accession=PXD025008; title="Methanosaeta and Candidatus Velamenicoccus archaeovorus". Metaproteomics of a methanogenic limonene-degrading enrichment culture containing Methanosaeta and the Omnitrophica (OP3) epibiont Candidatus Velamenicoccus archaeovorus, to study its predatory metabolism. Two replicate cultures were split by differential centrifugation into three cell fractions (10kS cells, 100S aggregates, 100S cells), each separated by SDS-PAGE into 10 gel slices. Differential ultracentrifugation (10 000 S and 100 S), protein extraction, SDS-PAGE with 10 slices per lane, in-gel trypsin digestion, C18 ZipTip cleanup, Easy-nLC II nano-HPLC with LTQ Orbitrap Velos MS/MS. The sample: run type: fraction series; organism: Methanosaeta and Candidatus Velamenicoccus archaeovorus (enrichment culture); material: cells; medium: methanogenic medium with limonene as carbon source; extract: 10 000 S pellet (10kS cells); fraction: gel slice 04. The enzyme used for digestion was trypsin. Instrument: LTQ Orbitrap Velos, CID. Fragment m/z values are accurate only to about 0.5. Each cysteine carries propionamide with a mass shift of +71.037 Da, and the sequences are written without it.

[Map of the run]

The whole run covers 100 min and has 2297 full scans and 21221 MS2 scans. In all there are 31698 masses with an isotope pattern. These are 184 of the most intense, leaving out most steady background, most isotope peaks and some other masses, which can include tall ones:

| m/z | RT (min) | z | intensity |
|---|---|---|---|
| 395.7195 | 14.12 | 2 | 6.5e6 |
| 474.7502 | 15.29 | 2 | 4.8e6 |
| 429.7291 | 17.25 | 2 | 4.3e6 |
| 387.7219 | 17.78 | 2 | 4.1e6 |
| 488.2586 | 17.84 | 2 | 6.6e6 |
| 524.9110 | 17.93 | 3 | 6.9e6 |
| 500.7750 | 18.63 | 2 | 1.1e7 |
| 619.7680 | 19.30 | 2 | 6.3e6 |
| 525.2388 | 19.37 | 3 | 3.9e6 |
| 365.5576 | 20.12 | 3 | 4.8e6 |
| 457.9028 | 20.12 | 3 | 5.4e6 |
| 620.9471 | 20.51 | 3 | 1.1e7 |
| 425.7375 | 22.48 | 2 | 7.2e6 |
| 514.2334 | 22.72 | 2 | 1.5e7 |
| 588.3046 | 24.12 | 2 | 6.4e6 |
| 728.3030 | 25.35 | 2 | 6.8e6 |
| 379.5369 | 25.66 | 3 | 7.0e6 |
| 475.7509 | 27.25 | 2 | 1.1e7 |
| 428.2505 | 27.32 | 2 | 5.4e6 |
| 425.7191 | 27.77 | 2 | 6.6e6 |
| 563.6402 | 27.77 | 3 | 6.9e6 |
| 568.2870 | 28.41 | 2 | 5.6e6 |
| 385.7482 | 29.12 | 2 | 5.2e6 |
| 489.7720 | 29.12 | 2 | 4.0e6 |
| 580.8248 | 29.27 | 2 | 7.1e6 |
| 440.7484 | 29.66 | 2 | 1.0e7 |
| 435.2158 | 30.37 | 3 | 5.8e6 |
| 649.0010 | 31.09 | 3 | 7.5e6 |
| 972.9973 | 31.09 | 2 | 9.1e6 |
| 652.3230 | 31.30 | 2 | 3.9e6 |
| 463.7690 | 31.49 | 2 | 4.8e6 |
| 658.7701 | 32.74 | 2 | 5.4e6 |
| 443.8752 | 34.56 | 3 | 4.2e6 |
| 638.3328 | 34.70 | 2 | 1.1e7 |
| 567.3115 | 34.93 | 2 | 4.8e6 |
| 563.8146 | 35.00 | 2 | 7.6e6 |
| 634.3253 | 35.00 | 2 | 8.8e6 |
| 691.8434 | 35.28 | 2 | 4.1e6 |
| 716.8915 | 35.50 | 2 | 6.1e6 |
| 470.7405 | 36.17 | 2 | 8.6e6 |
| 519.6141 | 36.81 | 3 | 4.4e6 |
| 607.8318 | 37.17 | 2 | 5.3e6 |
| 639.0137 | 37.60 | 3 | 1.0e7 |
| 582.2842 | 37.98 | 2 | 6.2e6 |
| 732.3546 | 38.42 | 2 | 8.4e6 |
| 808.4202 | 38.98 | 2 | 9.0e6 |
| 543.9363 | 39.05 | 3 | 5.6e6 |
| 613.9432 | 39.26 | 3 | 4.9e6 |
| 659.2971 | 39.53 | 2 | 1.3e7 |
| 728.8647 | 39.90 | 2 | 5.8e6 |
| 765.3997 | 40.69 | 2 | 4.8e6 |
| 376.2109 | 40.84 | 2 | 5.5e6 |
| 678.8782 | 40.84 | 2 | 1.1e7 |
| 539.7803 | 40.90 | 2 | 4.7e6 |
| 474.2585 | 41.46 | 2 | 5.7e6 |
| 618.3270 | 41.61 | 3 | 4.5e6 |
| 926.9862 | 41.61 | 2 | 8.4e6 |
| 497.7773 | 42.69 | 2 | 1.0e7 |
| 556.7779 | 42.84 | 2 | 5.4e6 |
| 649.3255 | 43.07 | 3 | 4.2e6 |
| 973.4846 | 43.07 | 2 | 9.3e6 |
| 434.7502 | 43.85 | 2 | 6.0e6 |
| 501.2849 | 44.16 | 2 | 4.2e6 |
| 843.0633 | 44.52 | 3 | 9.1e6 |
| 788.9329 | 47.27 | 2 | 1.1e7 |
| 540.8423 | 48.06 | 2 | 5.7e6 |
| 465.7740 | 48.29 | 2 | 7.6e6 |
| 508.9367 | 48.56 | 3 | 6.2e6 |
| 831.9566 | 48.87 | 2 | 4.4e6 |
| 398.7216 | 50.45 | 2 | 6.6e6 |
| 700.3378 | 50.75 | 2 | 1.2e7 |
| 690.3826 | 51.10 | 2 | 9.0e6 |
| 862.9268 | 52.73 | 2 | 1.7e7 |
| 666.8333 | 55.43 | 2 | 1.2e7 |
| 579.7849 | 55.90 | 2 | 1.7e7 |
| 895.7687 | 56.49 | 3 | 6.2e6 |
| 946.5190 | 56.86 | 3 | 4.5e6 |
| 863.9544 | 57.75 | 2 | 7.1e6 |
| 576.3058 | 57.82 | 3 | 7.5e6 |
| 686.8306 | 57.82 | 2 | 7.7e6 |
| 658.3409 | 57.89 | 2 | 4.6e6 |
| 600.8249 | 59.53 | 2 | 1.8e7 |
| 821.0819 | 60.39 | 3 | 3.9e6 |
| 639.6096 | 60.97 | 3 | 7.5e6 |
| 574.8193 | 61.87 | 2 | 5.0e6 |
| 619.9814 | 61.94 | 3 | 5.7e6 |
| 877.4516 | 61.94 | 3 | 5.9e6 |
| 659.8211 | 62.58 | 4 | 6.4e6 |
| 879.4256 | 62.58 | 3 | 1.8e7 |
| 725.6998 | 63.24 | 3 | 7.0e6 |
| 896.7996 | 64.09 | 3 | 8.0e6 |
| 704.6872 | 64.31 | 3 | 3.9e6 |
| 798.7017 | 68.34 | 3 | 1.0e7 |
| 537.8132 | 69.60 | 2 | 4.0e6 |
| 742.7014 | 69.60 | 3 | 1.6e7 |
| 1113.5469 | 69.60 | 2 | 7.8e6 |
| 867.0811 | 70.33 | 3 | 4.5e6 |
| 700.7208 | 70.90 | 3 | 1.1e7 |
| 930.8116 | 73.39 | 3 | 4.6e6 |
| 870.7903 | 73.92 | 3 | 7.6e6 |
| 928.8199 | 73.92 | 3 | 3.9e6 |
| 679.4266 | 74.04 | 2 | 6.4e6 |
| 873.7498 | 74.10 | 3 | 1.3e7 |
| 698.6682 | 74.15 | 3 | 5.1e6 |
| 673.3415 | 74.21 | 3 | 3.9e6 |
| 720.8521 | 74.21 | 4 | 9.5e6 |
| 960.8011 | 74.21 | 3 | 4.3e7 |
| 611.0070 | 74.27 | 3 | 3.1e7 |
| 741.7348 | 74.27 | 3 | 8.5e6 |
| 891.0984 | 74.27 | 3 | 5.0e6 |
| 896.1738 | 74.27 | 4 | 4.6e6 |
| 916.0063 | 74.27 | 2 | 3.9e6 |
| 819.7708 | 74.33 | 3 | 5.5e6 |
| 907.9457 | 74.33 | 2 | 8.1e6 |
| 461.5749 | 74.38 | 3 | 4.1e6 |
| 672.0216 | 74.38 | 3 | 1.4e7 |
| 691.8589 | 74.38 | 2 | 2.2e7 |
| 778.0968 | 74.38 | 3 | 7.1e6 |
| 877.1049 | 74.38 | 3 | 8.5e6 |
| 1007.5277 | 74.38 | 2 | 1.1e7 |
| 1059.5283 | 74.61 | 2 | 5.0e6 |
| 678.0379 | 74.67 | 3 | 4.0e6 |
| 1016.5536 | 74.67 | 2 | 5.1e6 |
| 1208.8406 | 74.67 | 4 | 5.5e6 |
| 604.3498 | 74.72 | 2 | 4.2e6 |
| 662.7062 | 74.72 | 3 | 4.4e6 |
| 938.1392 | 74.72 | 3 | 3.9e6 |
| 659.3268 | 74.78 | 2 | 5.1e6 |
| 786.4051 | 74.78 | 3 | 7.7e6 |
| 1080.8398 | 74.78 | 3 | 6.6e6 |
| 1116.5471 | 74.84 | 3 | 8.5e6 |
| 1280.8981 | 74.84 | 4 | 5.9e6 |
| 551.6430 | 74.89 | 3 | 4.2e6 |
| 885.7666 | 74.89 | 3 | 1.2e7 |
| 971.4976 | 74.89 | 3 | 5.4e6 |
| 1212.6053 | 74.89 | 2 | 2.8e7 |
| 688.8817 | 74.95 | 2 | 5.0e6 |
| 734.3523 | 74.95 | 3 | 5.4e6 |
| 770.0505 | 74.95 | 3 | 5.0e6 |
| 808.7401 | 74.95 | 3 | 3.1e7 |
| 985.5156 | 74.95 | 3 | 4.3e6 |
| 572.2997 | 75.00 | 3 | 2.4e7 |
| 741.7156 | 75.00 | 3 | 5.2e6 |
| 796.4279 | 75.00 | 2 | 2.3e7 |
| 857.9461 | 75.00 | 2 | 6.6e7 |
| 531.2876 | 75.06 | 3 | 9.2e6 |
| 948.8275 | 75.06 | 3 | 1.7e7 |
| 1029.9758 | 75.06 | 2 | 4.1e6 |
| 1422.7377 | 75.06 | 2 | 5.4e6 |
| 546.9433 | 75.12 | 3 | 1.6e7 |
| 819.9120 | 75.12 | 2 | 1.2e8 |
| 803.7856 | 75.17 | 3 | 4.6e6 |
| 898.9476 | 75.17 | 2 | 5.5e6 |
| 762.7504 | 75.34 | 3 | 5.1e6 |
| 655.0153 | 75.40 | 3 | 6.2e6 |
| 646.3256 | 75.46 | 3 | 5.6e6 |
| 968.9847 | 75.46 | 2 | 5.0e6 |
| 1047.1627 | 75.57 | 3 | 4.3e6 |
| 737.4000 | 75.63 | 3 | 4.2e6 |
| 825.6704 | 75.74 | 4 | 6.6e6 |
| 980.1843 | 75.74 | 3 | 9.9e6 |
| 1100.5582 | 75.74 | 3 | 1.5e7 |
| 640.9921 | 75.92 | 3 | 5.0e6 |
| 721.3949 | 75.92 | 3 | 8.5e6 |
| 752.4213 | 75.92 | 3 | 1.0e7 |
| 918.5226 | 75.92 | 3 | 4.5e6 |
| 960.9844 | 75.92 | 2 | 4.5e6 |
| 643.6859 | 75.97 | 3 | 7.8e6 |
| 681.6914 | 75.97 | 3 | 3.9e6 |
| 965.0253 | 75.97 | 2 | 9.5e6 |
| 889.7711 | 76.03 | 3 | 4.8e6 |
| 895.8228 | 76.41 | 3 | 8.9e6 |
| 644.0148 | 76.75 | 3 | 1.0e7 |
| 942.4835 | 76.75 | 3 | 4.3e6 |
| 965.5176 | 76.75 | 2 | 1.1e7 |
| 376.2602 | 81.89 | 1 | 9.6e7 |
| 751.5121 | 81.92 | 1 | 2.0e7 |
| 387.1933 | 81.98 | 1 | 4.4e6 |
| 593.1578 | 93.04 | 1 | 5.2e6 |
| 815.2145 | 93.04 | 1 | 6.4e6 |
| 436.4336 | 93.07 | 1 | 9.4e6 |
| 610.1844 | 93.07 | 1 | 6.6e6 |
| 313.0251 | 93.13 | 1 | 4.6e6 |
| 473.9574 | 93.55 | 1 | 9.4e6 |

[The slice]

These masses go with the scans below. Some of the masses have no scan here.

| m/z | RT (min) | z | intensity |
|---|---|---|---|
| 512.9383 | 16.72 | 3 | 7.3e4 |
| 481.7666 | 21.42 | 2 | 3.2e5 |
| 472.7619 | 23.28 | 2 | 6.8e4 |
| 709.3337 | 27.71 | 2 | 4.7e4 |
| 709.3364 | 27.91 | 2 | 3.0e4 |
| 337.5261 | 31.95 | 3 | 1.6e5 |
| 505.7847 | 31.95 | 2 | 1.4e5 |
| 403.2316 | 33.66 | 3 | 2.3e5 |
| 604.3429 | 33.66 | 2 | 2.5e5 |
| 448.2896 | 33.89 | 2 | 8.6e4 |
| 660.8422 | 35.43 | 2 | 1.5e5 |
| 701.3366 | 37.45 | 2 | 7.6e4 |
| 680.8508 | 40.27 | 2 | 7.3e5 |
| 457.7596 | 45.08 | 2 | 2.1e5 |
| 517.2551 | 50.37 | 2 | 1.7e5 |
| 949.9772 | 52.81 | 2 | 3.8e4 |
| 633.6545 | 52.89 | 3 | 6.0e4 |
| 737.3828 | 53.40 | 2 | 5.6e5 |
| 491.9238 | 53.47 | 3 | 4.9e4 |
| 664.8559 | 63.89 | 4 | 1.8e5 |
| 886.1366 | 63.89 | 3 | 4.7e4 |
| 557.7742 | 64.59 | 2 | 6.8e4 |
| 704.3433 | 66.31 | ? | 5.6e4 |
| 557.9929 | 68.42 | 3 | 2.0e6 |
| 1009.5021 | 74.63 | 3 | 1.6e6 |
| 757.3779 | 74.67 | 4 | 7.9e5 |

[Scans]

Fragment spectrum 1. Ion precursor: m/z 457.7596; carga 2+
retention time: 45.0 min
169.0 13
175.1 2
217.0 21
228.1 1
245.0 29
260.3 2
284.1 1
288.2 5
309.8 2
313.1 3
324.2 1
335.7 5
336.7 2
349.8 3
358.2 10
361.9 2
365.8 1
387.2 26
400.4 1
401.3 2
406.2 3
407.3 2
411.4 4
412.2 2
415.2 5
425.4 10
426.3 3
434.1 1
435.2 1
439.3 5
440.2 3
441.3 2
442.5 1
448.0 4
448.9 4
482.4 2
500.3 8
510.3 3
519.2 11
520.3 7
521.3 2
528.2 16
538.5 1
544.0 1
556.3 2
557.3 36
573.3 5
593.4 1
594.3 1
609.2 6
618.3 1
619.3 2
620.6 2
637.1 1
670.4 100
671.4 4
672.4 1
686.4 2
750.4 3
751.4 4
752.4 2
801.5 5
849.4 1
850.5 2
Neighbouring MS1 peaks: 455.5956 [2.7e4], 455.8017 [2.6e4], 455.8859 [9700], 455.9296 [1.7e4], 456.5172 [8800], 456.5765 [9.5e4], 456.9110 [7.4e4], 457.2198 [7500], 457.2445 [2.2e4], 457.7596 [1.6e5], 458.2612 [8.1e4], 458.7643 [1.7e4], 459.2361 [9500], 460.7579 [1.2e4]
Fragment matches:
m/z 387.2: y3
m/z 557.3: y5
m/z 670.4: y6
m/z 335.7: y6 2+
m/z 801.5: y7
m/z 401.3: y7 2+
m/z 245.0: b2
m/z 358.2: b3
m/z 415.2: b4
m/z 528.2: b5
m/z 510.3: b5-H2O
m/z 217.0: a2
m/z 448.9: parent-H2O 2+
m/z 671.4: y6 isotope
Peptide call: IMLGLPDR (0.99)

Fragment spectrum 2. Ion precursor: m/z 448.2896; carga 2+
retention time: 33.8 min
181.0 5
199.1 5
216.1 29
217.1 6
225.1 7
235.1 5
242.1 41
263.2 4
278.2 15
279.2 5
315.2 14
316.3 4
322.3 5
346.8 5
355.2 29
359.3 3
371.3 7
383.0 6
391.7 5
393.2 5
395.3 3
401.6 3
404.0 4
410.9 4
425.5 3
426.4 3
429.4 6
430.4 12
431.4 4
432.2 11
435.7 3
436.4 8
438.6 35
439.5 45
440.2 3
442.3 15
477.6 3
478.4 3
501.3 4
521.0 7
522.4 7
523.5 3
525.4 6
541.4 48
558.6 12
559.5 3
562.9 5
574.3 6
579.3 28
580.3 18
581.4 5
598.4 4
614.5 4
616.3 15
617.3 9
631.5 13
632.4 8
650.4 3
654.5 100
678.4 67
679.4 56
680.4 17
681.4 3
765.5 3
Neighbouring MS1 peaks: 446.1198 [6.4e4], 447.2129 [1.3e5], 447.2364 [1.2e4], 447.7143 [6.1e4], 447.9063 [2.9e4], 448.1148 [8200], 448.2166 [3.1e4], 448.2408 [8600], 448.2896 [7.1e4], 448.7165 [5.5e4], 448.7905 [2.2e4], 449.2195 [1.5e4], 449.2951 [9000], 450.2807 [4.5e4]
Fragment matches:
m/z 371.3: y3
m/z 442.3: y4
m/z 541.4: y5
m/z 654.5: y6
m/z 242.1: b2
m/z 355.2: b3
m/z 525.4: b5
m/z 765.5: y7-NH3
m/z 225.1: b2-NH3
m/z 436.4: b4-H2O
m/z 426.4: a4
m/z 439.5: parent-H2O 2+
Peptide call: LQIVAPVR (0.98)

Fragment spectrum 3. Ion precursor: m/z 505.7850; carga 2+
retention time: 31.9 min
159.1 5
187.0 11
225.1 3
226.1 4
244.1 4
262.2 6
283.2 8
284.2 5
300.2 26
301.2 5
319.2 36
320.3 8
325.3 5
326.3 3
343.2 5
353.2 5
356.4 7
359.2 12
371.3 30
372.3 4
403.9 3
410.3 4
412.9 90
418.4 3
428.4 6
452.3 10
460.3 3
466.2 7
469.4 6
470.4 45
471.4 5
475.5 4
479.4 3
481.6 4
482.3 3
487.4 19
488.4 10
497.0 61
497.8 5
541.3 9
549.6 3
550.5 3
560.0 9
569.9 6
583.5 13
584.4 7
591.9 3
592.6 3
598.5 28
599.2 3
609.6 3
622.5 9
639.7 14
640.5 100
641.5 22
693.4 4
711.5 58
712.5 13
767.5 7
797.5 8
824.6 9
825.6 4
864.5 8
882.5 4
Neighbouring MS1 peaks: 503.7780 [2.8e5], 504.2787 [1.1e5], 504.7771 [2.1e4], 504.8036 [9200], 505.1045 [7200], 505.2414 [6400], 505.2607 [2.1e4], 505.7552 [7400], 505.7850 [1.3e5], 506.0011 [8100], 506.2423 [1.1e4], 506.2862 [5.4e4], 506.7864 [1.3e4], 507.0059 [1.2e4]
Fragment matches:
m/z 470.4: y4
m/z 583.5: y5
m/z 640.5: y6
m/z 711.5: y7
m/z 824.6: y8
m/z 412.9: y8 2+
m/z 187.0: b2
m/z 300.2: b3
m/z 428.4: b5
m/z 541.3: b6
m/z 864.5: b9
m/z 452.3: y4-H2O
m/z 693.4: y7-H2O
m/z 410.3: b5-H2O
m/z 159.1: a2
m/z 343.2: a4
m/z 371.3: y3 or b4
m/z 622.5: y6-H2O or b7-H2O
m/z 497.0: parent-H2O 2+
m/z 471.4: y4 isotope
m/z 641.5: y6 isotope
m/z 712.5: y7 isotope
m/z 825.6: y8 isotope
Peptide call: ADLAGLVSHK (0.99)

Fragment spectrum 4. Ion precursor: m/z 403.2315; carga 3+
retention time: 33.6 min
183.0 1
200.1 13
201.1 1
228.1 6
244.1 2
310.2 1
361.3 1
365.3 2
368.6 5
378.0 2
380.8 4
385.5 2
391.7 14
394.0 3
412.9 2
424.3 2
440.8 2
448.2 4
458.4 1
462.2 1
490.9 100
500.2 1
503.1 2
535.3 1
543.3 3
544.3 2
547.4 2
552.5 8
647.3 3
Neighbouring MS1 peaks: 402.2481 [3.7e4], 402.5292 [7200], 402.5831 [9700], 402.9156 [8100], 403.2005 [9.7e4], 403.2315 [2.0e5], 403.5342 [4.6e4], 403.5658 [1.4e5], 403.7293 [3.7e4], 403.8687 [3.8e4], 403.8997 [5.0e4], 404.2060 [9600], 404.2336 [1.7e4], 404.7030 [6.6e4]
Fragment matches:
m/z 412.9: y8 2+
m/z 490.9: y10 2+
m/z 547.4: y11 2+
m/z 228.1: b2
m/z 200.1: a2
Peptide call: NIGVIAHIDAGK (0.90)

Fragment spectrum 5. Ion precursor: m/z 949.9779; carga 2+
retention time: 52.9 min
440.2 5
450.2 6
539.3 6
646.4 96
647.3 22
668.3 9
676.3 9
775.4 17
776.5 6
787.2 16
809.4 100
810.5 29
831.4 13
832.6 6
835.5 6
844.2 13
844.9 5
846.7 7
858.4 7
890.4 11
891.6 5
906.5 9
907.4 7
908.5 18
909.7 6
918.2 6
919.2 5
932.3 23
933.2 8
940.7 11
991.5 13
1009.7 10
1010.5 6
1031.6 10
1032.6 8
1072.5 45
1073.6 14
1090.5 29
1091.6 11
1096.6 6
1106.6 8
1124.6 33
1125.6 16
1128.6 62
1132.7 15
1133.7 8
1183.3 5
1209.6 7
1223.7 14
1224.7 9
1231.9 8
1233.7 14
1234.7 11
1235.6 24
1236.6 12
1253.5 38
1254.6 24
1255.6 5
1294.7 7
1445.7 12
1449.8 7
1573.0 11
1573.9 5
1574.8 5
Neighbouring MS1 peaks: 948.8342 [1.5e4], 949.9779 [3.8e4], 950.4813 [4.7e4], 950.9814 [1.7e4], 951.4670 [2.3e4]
Fragment matches:
m/z 450.2: y4
m/z 646.4: y6
m/z 809.4: y7
m/z 908.5: y8
m/z 1009.7: y9
m/z 1124.6: y10
m/z 1223.7: y11
m/z 1294.7: y12
m/z 676.3: b6
m/z 775.4: b7
m/z 890.4: b8
m/z 991.5: b9
m/z 1090.5: b10
m/z 1253.5: b11
m/z 1449.8: b13
m/z 1106.6: y10-H2O
m/z 1072.5: b10-H2O
m/z 1235.6: b11-H2O
m/z 647.3: y6 isotope
m/z 810.5: y7 isotope
m/z 891.6: b8 isotope
m/z 909.7: y8 isotope
m/z 1010.5: y9 isotope
m/z 1091.6: b10 isotope
m/z 1125.6: y10 isotope
m/z 1224.7: y11 isotope
m/z 1254.6: b11 isotope
Peptide call: ALYEQAVDTVYPVSSTR (0.99)

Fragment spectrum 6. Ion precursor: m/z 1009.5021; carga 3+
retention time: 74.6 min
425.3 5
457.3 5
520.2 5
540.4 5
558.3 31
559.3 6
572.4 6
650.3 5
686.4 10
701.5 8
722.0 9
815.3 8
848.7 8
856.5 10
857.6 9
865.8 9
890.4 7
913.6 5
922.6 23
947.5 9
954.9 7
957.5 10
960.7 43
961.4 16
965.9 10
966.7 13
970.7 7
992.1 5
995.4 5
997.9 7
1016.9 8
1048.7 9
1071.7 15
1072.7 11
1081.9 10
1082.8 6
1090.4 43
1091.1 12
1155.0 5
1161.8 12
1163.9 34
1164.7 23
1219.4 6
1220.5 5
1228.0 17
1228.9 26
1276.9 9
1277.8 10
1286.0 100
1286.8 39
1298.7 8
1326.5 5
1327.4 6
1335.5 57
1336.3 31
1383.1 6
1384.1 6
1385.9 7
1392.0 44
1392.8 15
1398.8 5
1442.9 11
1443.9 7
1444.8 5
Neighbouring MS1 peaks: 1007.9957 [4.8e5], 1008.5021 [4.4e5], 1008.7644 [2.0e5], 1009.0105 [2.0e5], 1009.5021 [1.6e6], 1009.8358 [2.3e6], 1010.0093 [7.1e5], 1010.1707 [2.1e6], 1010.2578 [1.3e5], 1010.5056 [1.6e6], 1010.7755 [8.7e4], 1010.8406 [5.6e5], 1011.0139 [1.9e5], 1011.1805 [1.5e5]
Fragment matches:
m/z 558.3: y5
m/z 686.4: y6
m/z 856.5: y8
m/z 957.5: y9
m/z 1071.7: y10
m/z 1298.7: y13
m/z 1385.9: y14
m/z 1442.9: y15
m/z 722.0: y15 2+
m/z 865.8: y17 2+
m/z 922.6: y18 2+
m/z 965.9: y19 2+
m/z 1016.9: y20 2+
m/z 1090.4: y21 2+
m/z 1163.9: y22 2+
m/z 1228.0: y23 2+
m/z 1286.0: y24 2+
m/z 1335.5: y25 2+
m/z 1392.0: y26 2+
m/z 960.7: y27 3+
m/z 457.3: b4
m/z 572.4: b5
m/z 701.5: b6
m/z 995.4: b8
m/z 1398.8: b12
m/z 559.3: y5 isotope
m/z 1072.7: y10 isotope
m/z 1443.9: y15 isotope
Peptide call: FPLVDEFFTSNTWGSGGLNTGLKPQEGK (0.99)

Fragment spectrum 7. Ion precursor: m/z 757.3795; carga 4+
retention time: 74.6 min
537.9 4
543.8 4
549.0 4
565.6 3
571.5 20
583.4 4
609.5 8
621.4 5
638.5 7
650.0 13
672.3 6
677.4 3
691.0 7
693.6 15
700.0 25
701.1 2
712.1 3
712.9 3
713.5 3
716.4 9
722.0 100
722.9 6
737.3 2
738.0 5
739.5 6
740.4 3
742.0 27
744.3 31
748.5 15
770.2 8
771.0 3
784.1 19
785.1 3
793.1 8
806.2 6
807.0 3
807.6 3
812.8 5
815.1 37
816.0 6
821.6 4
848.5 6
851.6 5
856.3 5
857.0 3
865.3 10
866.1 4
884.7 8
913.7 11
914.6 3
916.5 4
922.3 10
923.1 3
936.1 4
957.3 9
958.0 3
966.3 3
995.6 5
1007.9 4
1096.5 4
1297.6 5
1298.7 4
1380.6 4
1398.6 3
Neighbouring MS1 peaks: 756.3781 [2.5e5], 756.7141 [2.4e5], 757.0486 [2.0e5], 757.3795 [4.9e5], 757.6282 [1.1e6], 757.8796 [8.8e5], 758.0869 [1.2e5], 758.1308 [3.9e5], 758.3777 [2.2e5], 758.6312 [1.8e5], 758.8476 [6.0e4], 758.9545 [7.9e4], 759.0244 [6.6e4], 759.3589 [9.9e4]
The same neutral mass as scan 6, at another charge and at about the same time. Recurring here: scan 6's b8, b12 and y15 2+.
Fragment matches:
m/z 650.0: y13 2+
m/z 693.6: y14 2+
m/z 722.0: y15 2+
m/z 815.1: y16 2+
m/z 848.5: b7
m/z 995.6: b8
m/z 1096.5: b9
m/z 1297.6: b11
m/z 1398.6: b12
m/z 700.0: b12 2+
m/z 571.5: y17-H2O 3+
m/z 770.2: y22-H2O 3+
m/z 1380.6: b12-H2O
m/z 865.3: y17 2+ or b15 2+
m/z 957.3: y19-H2O 2+ or y9
Peptide call: FPLVDEFFTSNTWGSGGLNTGLKPQEGK (0.99)

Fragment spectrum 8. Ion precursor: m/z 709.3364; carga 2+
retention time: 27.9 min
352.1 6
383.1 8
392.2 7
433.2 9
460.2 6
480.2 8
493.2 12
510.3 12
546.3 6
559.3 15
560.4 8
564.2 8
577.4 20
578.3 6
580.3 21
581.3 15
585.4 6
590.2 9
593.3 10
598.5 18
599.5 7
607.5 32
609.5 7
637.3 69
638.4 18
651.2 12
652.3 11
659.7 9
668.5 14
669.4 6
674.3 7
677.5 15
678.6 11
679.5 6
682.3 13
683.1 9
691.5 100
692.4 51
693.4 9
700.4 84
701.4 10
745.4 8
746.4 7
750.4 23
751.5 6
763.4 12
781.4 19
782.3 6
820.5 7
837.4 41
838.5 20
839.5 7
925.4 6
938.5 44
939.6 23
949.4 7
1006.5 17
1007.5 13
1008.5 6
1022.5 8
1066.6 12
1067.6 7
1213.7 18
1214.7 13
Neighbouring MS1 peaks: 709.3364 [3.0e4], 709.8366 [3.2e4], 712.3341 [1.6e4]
Fragment matches:
m/z 392.2: y4
m/z 493.2: y5
m/z 580.3: y6
m/z 637.3: y7
m/z 750.4: y8
m/z 837.4: y9
m/z 938.5: y10
m/z 1066.6: y11
m/z 1213.7: y12
m/z 607.5: y12 2+
m/z 352.1: b3
m/z 480.2: b4
m/z 581.3: b5
m/z 668.5: b6
m/z 781.4: b7
m/z 925.4: b9
m/z 564.2: b5-NH3
m/z 651.2: b6-NH3
m/z 763.4: b7-H2O
m/z 700.4: parent-H2O 2+
m/z 638.4: y7 isotope
m/z 669.4: b6 isotope
m/z 751.5: y8 isotope
m/z 782.3: b7 isotope
m/z 939.6: y10 isotope
m/z 1067.6: y11 isotope
m/z 1214.7: y12 isotope
Peptide call: GM(ox)FQTSLGSTGSTK (0.99)

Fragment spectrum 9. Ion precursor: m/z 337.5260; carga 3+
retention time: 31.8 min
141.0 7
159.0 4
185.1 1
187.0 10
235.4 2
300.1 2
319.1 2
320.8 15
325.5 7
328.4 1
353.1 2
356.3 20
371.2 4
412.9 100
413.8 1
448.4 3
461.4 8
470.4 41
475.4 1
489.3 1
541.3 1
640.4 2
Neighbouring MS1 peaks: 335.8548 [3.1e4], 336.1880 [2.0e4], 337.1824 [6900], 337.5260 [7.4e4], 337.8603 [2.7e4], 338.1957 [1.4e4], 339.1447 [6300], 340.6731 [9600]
Same neutral mass as scan 3, at another charge and at about the same time. The peaks in common include that scan's b2, b3, b6 and y8 2+.
Fragment matches:
m/z 356.3: y7 2+
m/z 412.9: y8 2+
m/z 187.0: b2
m/z 300.1: b3
m/z 541.3: b6
m/z 461.4: y9-H2O 2+
m/z 159.0: a2
m/z 320.8: y6 2+ or b7 2+
m/z 470.4: y9 2+ or y4
Peptide call: ADLAGLVSHK (0.99)

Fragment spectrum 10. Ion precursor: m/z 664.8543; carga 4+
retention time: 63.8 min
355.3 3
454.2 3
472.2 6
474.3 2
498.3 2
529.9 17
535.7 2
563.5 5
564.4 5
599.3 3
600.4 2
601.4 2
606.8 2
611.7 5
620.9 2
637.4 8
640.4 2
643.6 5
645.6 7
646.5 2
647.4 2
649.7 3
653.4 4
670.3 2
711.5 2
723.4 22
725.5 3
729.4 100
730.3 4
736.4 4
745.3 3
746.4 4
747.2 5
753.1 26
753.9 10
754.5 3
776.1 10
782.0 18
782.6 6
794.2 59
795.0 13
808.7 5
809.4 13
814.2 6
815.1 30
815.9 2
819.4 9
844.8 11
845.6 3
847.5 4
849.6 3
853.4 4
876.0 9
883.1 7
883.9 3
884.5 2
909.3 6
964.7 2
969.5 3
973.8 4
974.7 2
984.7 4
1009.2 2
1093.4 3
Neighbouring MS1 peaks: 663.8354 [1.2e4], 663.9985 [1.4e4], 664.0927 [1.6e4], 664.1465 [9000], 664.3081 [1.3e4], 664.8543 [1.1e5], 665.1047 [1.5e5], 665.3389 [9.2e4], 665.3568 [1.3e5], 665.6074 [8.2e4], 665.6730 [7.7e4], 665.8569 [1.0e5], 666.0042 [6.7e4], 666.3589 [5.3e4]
Fragment matches:
m/z 794.2: y14 2+
m/z 529.9: y14 3+
m/z 844.8: y15 2+
m/z 729.4: y20 3+
m/z 753.1: y21 3+
m/z 782.0: y22 3+
m/z 815.1: y23 3+
m/z 472.2: b5
m/z 969.5: b10
m/z 454.2: b5-H2O
Peptide call: VDVSAPAAEETPSLPIFHHIVLDAK (0.99)

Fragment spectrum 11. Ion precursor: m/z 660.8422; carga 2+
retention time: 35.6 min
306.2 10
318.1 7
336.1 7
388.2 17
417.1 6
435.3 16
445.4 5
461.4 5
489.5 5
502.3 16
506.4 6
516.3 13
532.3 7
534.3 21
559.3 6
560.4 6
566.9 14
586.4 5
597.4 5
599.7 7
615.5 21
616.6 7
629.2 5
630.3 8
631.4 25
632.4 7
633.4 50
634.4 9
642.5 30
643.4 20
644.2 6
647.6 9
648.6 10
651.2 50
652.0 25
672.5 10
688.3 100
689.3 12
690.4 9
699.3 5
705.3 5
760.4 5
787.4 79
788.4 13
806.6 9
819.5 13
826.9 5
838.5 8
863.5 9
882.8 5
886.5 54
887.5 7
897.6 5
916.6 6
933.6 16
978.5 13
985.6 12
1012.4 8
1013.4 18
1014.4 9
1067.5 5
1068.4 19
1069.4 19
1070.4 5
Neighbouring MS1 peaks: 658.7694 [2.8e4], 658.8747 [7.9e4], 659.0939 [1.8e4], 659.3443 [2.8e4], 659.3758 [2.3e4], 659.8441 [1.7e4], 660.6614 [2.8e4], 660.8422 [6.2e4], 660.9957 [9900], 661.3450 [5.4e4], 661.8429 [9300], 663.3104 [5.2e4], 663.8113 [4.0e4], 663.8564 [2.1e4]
Fragment matches:
m/z 388.2: y4
m/z 502.3: y5
m/z 631.4: y6
m/z 688.3: y7
m/z 787.4: y8
m/z 886.5: y9
m/z 985.6: y10
m/z 566.9: y11 2+
m/z 336.1: b3
m/z 435.3: b4
m/z 534.3: b5
m/z 633.4: b6
m/z 690.4: b7
m/z 819.5: b8
m/z 933.6: b9
m/z 318.1: b3-H2O
m/z 516.3: b5-H2O
m/z 615.5: b6-H2O
m/z 672.5: b7-H2O
m/z 916.6: b9-NH3
m/z 506.4: a5
m/z 616.6: b6-H2O isotope
m/z 632.4: y6 isotope
m/z 634.4: b6 isotope
m/z 689.3: y7 isotope
m/z 788.4: y8 isotope
m/z 887.5: y9 isotope
Peptide call: TSFVVVGENPGSK (0.99)

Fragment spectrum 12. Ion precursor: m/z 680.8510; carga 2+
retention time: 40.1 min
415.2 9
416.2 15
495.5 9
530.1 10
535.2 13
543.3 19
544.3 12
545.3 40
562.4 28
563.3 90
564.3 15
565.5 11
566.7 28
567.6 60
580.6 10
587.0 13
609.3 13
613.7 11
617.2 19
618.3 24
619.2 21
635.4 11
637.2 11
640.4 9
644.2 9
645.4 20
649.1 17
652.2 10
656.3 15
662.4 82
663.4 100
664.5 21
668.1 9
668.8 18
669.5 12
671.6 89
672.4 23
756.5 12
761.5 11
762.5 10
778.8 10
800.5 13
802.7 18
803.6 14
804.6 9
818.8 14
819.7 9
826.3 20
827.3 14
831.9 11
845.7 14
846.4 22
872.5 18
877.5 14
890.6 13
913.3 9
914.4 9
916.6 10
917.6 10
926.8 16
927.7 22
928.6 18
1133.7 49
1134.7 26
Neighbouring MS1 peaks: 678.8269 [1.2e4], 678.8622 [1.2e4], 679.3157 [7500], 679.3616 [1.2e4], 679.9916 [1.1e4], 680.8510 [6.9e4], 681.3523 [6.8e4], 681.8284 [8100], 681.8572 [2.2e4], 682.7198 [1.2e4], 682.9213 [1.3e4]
Fragment matches: nothing assigned
Peptide call: unidentified

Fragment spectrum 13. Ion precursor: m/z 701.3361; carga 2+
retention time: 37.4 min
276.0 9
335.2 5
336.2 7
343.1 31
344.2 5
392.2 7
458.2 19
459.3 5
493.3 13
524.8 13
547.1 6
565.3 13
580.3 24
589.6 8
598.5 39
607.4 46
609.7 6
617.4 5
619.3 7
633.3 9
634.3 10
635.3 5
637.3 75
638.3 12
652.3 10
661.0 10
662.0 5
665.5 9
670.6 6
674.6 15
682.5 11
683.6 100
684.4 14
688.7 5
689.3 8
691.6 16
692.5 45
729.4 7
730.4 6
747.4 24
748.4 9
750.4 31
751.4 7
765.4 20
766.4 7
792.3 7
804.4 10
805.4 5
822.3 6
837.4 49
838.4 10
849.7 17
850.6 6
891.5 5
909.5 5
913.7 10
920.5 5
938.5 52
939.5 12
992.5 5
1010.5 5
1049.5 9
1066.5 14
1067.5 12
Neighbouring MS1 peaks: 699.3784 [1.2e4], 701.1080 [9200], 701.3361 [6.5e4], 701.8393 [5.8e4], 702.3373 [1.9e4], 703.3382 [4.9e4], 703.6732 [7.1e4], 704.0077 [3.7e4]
Against scan 8, this peptide measures about 16.00 Da lighter. Recurring here: that scan's y5, y6, y7, y8, y9, y10, y11 and y12 2+. Moved by the same mass: that scan's b3 to 336.2, b5 to 565.3, b6 to 652.3, b7 to 765.4, b9 to 909.5.
Fragment matches:
m/z 335.2: y3
m/z 392.2: y4
m/z 493.3: y5
m/z 580.3: y6
m/z 637.3: y7
m/z 750.4: y8
m/z 837.4: y9
m/z 938.5: y10
m/z 1066.5: y11
m/z 607.4: y12 2+
m/z 336.2: b3
m/z 565.3: b5
m/z 652.3: b6
m/z 765.4: b7
m/z 822.3: b8
m/z 909.5: b9
m/z 1010.5: b10
m/z 1067.5: b11
m/z 619.3: y7-H2O
m/z 920.5: y10-H2O
m/z 524.8: y11-H2O 2+
m/z 598.5: y12-H2O 2+
m/z 634.3: b6-H2O
m/z 747.4: b7-H2O
m/z 804.4: b8-H2O
m/z 891.5: b9-H2O
m/z 992.5: b10-H2O
m/z 1049.5: b11-H2O
m/z 692.5: parent-H2O 2+
m/z 638.3: y7 isotope
m/z 751.4: y8 isotope
m/z 766.4: b7 isotope
m/z 838.4: y9 isotope
m/z 939.5: y10 isotope
Peptide call: GMFQTSLGSTGSTK (0.99)

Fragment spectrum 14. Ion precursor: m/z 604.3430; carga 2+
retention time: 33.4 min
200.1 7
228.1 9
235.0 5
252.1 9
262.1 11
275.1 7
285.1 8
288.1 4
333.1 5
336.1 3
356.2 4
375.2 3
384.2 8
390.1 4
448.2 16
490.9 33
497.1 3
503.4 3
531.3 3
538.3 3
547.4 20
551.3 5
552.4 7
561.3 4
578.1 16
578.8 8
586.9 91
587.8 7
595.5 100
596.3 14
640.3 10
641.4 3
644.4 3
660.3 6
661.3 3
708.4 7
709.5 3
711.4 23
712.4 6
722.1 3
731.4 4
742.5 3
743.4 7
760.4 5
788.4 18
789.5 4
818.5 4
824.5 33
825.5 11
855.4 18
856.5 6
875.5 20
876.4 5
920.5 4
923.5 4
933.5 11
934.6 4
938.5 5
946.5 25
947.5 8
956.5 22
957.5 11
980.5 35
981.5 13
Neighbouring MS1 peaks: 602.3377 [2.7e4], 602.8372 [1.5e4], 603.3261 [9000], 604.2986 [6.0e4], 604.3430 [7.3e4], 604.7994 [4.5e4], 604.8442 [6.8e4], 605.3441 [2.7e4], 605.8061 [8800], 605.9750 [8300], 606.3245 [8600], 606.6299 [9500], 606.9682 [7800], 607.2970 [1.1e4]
Same neutral mass as scan 4, at another charge and at about the same time. Recurring here: scan 4's b2, y10 2+ and y11 2+.
Fragment matches:
m/z 275.1: y3
m/z 390.1: y4
m/z 640.3: y6
m/z 711.4: y7
m/z 824.5: y8
m/z 923.5: y9
m/z 980.5: y10
m/z 490.9: y10 2+
m/z 547.4: y11 2+
m/z 228.1: b2
m/z 285.1: b3
m/z 384.2: b4
m/z 818.5: b8
m/z 933.5: b9
m/z 551.3: b6-NH3
m/z 200.1: a2
m/z 595.5: parent-H2O 2+
m/z 641.4: y6 isotope
m/z 712.4: y7 isotope
m/z 825.5: y8 isotope
m/z 934.6: b9 isotope
m/z 981.5: y10 isotope
Peptide call: NIGVIAHIDAGK (0.99)

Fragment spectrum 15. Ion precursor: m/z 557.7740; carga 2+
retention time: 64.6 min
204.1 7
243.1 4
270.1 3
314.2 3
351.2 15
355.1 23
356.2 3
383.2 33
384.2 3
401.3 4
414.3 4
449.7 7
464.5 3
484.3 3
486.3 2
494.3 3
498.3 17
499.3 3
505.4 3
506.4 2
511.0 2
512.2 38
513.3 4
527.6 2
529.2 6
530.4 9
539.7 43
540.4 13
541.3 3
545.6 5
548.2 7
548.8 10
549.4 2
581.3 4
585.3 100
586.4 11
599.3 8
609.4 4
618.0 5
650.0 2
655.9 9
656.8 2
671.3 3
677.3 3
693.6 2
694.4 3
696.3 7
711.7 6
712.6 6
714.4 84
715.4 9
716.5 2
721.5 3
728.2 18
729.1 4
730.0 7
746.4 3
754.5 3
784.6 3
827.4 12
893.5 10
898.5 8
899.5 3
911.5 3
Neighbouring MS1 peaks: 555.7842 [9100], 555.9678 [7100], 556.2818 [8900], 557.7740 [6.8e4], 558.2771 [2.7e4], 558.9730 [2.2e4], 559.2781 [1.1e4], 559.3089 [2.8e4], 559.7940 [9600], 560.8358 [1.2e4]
Fragment matches:
m/z 204.1: y2
m/z 351.2: y3
m/z 498.3: y4
m/z 585.3: y5
m/z 714.4: y6
m/z 827.4: y7
m/z 414.3: y7 2+
m/z 898.5: y8
m/z 401.3: b4
m/z 530.4: b5
m/z 911.5: b8
m/z 696.3: y6-H2O
m/z 270.1: b3-H2O
m/z 383.2: b4-H2O
m/z 512.2: b5-H2O
m/z 599.3: b6-H2O
m/z 746.4: b7-H2O
m/z 893.5: b8-H2O
m/z 548.8: parent-H2O 2+
m/z 499.3: y4 isotope
m/z 513.3: b5-H2O isotope
m/z 586.4: y5 isotope
m/z 715.4: y6 isotope
m/z 899.5: y8 isotope
Peptide call: ESALESFFGK (0.99)

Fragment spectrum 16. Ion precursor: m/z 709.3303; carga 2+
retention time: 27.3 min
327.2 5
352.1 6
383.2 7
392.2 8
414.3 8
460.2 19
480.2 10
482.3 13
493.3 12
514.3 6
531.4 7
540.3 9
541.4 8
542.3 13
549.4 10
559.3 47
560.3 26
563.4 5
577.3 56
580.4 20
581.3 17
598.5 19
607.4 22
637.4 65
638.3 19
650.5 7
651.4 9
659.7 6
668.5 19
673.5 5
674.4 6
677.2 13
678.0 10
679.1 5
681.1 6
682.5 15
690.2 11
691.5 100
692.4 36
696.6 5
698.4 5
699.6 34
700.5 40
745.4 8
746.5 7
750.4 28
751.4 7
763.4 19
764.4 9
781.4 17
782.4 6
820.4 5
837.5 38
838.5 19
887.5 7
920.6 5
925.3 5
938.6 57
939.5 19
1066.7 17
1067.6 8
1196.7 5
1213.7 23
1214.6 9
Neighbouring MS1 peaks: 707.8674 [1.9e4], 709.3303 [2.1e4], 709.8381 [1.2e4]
The same precursor as scan 8. Shared peaks include scan 8's y6, y7, y8, y9, y10, y11, y12 and y12 2+.
Fragment matches:
m/z 392.2: y4
m/z 493.3: y5
m/z 580.4: y6
m/z 637.4: y7
m/z 750.4: y8
m/z 837.5: y9
m/z 938.6: y10
m/z 1066.7: y11
m/z 1213.7: y12
m/z 607.4: y12 2+
m/z 681.1: y13 2+
m/z 352.1: b3
m/z 480.2: b4
m/z 581.3: b5
m/z 668.5: b6
m/z 781.4: b7
m/z 925.3: b9
m/z 920.6: y10-H2O
m/z 1196.7: y12-NH3
m/z 598.5: y12-H2O 2+
m/z 651.4: b6-NH3
m/z 763.4: b7-H2O
m/z 700.5: parent-H2O 2+
m/z 638.3: y7 isotope
m/z 751.4: y8 isotope
m/z 782.4: b7 isotope
m/z 939.5: y10 isotope
m/z 1067.6: y11 isotope
m/z 1214.6: y12 isotope
Peptide call: GM(ox)FQTSLGSTGSTK (0.90)

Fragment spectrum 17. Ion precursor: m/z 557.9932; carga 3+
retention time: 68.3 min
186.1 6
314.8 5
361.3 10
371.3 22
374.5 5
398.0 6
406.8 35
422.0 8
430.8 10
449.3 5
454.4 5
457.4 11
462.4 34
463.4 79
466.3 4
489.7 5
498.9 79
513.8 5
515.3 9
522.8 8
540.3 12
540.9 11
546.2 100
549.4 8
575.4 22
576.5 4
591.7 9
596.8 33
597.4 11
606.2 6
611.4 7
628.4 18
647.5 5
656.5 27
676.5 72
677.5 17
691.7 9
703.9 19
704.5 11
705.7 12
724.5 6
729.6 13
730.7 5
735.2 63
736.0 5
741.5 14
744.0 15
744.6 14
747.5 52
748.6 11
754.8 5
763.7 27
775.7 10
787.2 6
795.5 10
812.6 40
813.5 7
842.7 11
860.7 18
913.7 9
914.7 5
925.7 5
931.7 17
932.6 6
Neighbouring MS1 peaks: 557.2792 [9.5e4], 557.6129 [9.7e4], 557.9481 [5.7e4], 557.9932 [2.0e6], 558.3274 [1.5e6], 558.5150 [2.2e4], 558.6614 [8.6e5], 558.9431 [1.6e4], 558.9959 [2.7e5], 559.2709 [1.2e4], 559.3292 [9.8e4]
Fragment matches: nothing assigned
Peptide call: none found

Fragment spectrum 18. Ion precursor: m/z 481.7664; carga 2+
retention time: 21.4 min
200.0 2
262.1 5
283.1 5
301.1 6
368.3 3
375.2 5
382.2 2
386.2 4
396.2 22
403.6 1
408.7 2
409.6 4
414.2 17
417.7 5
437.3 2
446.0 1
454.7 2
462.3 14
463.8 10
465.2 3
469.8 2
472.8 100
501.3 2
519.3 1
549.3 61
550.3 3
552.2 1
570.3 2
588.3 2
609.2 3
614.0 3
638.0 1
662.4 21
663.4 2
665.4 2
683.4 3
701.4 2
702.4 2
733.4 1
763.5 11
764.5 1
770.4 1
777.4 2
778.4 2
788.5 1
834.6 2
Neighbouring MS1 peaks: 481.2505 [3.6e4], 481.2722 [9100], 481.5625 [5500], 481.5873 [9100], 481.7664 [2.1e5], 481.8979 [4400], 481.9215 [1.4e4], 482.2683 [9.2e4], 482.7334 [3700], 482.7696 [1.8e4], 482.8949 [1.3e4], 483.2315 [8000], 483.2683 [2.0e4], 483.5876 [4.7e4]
Fragment matches:
m/z 262.1: y2
m/z 375.2: y3
m/z 462.3: y4
m/z 549.3: y5
m/z 662.4: y6
m/z 763.5: y7
m/z 382.2: y7 2+
m/z 834.6: y8
m/z 417.7: y8 2+
m/z 301.1: b4
m/z 414.2: b5
m/z 501.3: b6
m/z 588.3: b7
m/z 701.4: b8
m/z 283.1: b4-H2O
m/z 396.2: b5-H2O
m/z 683.4: b8-H2O
m/z 386.2: a5
m/z 472.8: parent-H2O 2+
m/z 550.3: y5 isotope
m/z 663.4: y6 isotope
m/z 764.5: y7 isotope
Peptide call: AGATISSISR (0.99)

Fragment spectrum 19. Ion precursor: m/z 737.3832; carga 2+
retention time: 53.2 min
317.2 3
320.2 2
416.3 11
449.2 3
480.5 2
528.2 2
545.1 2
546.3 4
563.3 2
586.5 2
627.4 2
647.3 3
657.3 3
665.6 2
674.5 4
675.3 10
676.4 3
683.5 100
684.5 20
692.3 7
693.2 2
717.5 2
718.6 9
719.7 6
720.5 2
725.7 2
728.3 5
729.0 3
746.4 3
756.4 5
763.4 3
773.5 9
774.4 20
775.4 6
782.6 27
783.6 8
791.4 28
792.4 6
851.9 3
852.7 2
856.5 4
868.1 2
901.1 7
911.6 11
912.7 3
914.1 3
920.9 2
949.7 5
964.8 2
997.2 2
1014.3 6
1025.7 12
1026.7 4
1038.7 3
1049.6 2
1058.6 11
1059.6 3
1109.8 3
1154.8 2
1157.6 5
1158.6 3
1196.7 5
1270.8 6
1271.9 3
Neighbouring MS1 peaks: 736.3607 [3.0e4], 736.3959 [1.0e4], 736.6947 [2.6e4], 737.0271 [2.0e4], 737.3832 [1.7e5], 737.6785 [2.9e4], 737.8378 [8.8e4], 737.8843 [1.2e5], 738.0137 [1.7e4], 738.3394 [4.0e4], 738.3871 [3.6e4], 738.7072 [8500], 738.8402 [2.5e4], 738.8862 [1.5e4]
Fragment matches:
m/z 317.2: y3
m/z 416.3: y4
m/z 586.5: y6
m/z 683.5: y7
m/z 782.6: y8
m/z 911.6: y9
m/z 1025.7: y10
m/z 1154.8: y11
m/z 320.2: b3
m/z 449.2: b4
m/z 563.3: b5
m/z 692.3: b6
m/z 791.4: b7
m/z 1058.6: b10
m/z 1157.6: b11
m/z 1270.8: b12
m/z 546.3: b5-NH3
m/z 674.5: b6-H2O
m/z 675.3: b6-NH3
m/z 773.5: b7-H2O
m/z 774.4: b7-NH3
m/z 763.4: a7
m/z 676.4: b6-NH3 isotope
m/z 684.5: y7 isotope
m/z 693.2: b6 isotope
m/z 775.4: b7-NH3 isotope
m/z 783.6: y8 isotope
m/z 792.4: b7 isotope
m/z 912.7: y9 isotope
m/z 1026.7: y10 isotope
m/z 1059.6: b10 isotope
m/z 1158.6: b11 isotope
m/z 1271.9: b12 isotope
Peptide call: FGDENEVPGIVLGK (0.99)

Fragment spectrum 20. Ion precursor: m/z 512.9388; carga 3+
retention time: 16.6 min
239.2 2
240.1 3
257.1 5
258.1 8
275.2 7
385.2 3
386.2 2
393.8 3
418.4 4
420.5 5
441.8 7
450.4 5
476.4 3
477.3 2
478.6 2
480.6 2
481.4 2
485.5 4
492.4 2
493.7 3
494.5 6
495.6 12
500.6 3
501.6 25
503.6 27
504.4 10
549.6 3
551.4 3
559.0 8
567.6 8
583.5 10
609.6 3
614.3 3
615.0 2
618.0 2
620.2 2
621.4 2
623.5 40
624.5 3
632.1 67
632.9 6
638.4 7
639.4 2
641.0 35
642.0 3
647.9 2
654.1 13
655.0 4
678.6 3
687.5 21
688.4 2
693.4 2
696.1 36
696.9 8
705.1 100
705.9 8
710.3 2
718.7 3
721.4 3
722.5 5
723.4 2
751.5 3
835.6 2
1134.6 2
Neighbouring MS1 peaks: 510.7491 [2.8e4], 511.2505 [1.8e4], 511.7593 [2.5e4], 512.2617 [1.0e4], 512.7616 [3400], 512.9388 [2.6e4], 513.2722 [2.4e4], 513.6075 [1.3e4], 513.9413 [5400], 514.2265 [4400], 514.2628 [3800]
Fragment matches: nothing assigned
Peptide call: none found

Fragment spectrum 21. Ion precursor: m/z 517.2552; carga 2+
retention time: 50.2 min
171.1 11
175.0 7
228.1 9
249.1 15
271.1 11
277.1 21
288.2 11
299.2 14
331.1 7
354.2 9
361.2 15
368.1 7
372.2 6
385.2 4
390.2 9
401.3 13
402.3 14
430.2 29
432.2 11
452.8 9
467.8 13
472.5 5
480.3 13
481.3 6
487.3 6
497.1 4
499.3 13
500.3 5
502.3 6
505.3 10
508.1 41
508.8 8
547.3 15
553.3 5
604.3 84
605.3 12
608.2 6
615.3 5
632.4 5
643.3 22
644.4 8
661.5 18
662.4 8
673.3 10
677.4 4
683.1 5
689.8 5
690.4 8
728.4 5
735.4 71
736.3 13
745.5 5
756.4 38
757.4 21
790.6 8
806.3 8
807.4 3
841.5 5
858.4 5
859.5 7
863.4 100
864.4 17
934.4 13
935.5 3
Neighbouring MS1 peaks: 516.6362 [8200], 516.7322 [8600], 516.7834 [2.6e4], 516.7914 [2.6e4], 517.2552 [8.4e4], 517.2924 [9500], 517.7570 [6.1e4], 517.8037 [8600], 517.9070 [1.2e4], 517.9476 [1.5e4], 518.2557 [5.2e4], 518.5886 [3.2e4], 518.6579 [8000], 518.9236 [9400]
Fragment matches:
m/z 175.0: y1
m/z 361.2: y2
m/z 547.3: y3
m/z 604.3: y4
m/z 735.4: y5
m/z 368.1: y5 2+
m/z 806.3: y6
m/z 863.4: y7
m/z 432.2: y7 2+
m/z 934.4: y8
m/z 467.8: y8 2+
m/z 171.1: b2
m/z 228.1: b3
m/z 299.2: b4
m/z 430.2: b5
m/z 487.3: b6
m/z 673.3: b7
m/z 859.5: b8
m/z 841.5: b8-H2O
m/z 271.1: a4
m/z 508.1: parent-H2O 2+
m/z 605.3: y4 isotope
m/z 736.3: y5 isotope
m/z 807.4: y6 isotope
m/z 864.4: y7 isotope
m/z 935.5: y8 isotope
Peptide call: VAGAMGWWR (0.99)

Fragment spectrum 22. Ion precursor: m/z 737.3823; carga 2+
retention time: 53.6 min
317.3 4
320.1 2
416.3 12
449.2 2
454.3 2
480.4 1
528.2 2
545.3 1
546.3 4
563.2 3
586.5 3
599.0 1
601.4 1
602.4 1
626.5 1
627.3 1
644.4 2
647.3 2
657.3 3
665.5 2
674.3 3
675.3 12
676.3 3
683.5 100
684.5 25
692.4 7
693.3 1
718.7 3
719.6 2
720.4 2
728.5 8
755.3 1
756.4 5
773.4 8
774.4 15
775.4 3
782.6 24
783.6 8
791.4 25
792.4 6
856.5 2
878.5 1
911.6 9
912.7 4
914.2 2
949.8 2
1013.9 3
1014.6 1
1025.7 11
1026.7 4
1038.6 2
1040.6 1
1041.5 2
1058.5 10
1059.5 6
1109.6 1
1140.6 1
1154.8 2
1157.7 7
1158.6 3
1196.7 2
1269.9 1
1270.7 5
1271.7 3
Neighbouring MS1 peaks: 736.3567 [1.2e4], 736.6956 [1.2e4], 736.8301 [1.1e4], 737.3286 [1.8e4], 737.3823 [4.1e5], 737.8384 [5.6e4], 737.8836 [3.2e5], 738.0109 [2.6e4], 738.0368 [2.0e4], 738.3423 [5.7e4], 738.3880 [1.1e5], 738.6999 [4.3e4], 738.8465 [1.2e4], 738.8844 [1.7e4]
Same precursor as scan 19 and at about the same time. Shared peaks include that scan's b12, y3, y4, y6, y7, y8, y9 and y10.
Fragment matches:
m/z 317.3: y3
m/z 416.3: y4
m/z 586.5: y6
m/z 683.5: y7
m/z 782.6: y8
m/z 911.6: y9
m/z 1025.7: y10
m/z 449.2: b4
m/z 563.2: b5
m/z 692.4: b6
m/z 791.4: b7
m/z 1058.5: b10
m/z 1157.7: b11
m/z 1270.7: b12
m/z 546.3: b5-NH3
m/z 674.3: b6-H2O
m/z 675.3: b6-NH3
m/z 773.4: b7-H2O
m/z 774.4: b7-NH3
m/z 728.5: parent-H2O 2+
m/z 676.3: b6-NH3 isotope
m/z 684.5: y7 isotope
m/z 693.3: b6 isotope
m/z 775.4: b7-NH3 isotope
m/z 783.6: y8 isotope
m/z 792.4: b7 isotope
m/z 912.7: y9 isotope
m/z 1026.7: y10 isotope
m/z 1059.5: b10 isotope
m/z 1158.6: b11 isotope
m/z 1271.7: b12 isotope
Peptide call: FGDENEVPGIVLGK (0.99)

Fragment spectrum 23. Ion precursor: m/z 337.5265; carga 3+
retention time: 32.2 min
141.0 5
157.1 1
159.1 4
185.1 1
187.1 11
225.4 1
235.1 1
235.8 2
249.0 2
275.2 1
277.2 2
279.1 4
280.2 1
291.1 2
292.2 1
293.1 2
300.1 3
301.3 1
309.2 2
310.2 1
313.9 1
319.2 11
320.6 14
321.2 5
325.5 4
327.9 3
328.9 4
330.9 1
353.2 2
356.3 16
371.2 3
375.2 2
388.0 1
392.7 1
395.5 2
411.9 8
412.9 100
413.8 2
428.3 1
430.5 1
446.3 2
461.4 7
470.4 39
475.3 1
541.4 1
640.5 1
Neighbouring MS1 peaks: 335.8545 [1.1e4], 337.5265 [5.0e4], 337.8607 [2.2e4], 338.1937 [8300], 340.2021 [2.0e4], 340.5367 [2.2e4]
The same precursor as scan 9 and at about the same time. The peaks in common include that scan's b2, b3, y7 2+ and y8 2+.
Fragment matches:
m/z 356.3: y7 2+
m/z 412.9: y8 2+
m/z 187.1: b2
m/z 300.1: b3
m/z 461.4: y9-H2O 2+
m/z 159.1: a2
m/z 320.6: y6 2+ or b7 2+
m/z 470.4: y9 2+ or y4
Peptide call: ADLAGLVSHK (0.99)

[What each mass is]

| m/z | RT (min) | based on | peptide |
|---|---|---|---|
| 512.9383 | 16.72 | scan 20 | not assigned |
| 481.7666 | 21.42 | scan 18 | AGATISSISR |
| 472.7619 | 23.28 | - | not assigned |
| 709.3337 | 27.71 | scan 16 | GM(ox)FQTSLGSTGSTK |
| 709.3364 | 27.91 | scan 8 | GM(ox)FQTSLGSTGSTK |
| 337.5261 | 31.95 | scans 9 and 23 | ADLAGLVSHK |
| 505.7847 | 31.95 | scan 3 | ADLAGLVSHK |
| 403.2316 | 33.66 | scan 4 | NIGVIAHIDAGK |
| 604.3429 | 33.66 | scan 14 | NIGVIAHIDAGK |
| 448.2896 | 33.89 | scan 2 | LQIVAPVR |
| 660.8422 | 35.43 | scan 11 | TSFVVVGENPGSK |
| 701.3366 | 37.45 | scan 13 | GMFQTSLGSTGSTK |
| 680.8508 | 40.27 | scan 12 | not assigned |
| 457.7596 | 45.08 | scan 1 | IMLGLPDR |
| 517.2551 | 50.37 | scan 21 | VAGAMGWWR |
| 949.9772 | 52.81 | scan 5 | ALYEQAVDTVYPVSSTR |
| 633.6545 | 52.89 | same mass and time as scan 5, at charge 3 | ALYEQAVDTVYPVSSTR |
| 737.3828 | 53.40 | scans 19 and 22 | FGDENEVPGIVLGK |
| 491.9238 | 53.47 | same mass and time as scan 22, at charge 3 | FGDENEVPGIVLGK |
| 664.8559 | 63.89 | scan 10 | VDVSAPAAEETPSLPIFHHIVLDAK |
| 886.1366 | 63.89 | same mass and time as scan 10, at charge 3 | VDVSAPAAEETPSLPIFHHIVLDAK |
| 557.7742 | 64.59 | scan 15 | ESALESFFGK |
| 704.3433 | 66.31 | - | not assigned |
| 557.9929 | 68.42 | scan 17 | not assigned |
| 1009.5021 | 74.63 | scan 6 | FPLVDEFFTSNTWGSGGLNTGLKPQEGK |
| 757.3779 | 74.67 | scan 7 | FPLVDEFFTSNTWGSGGLNTGLKPQEGK |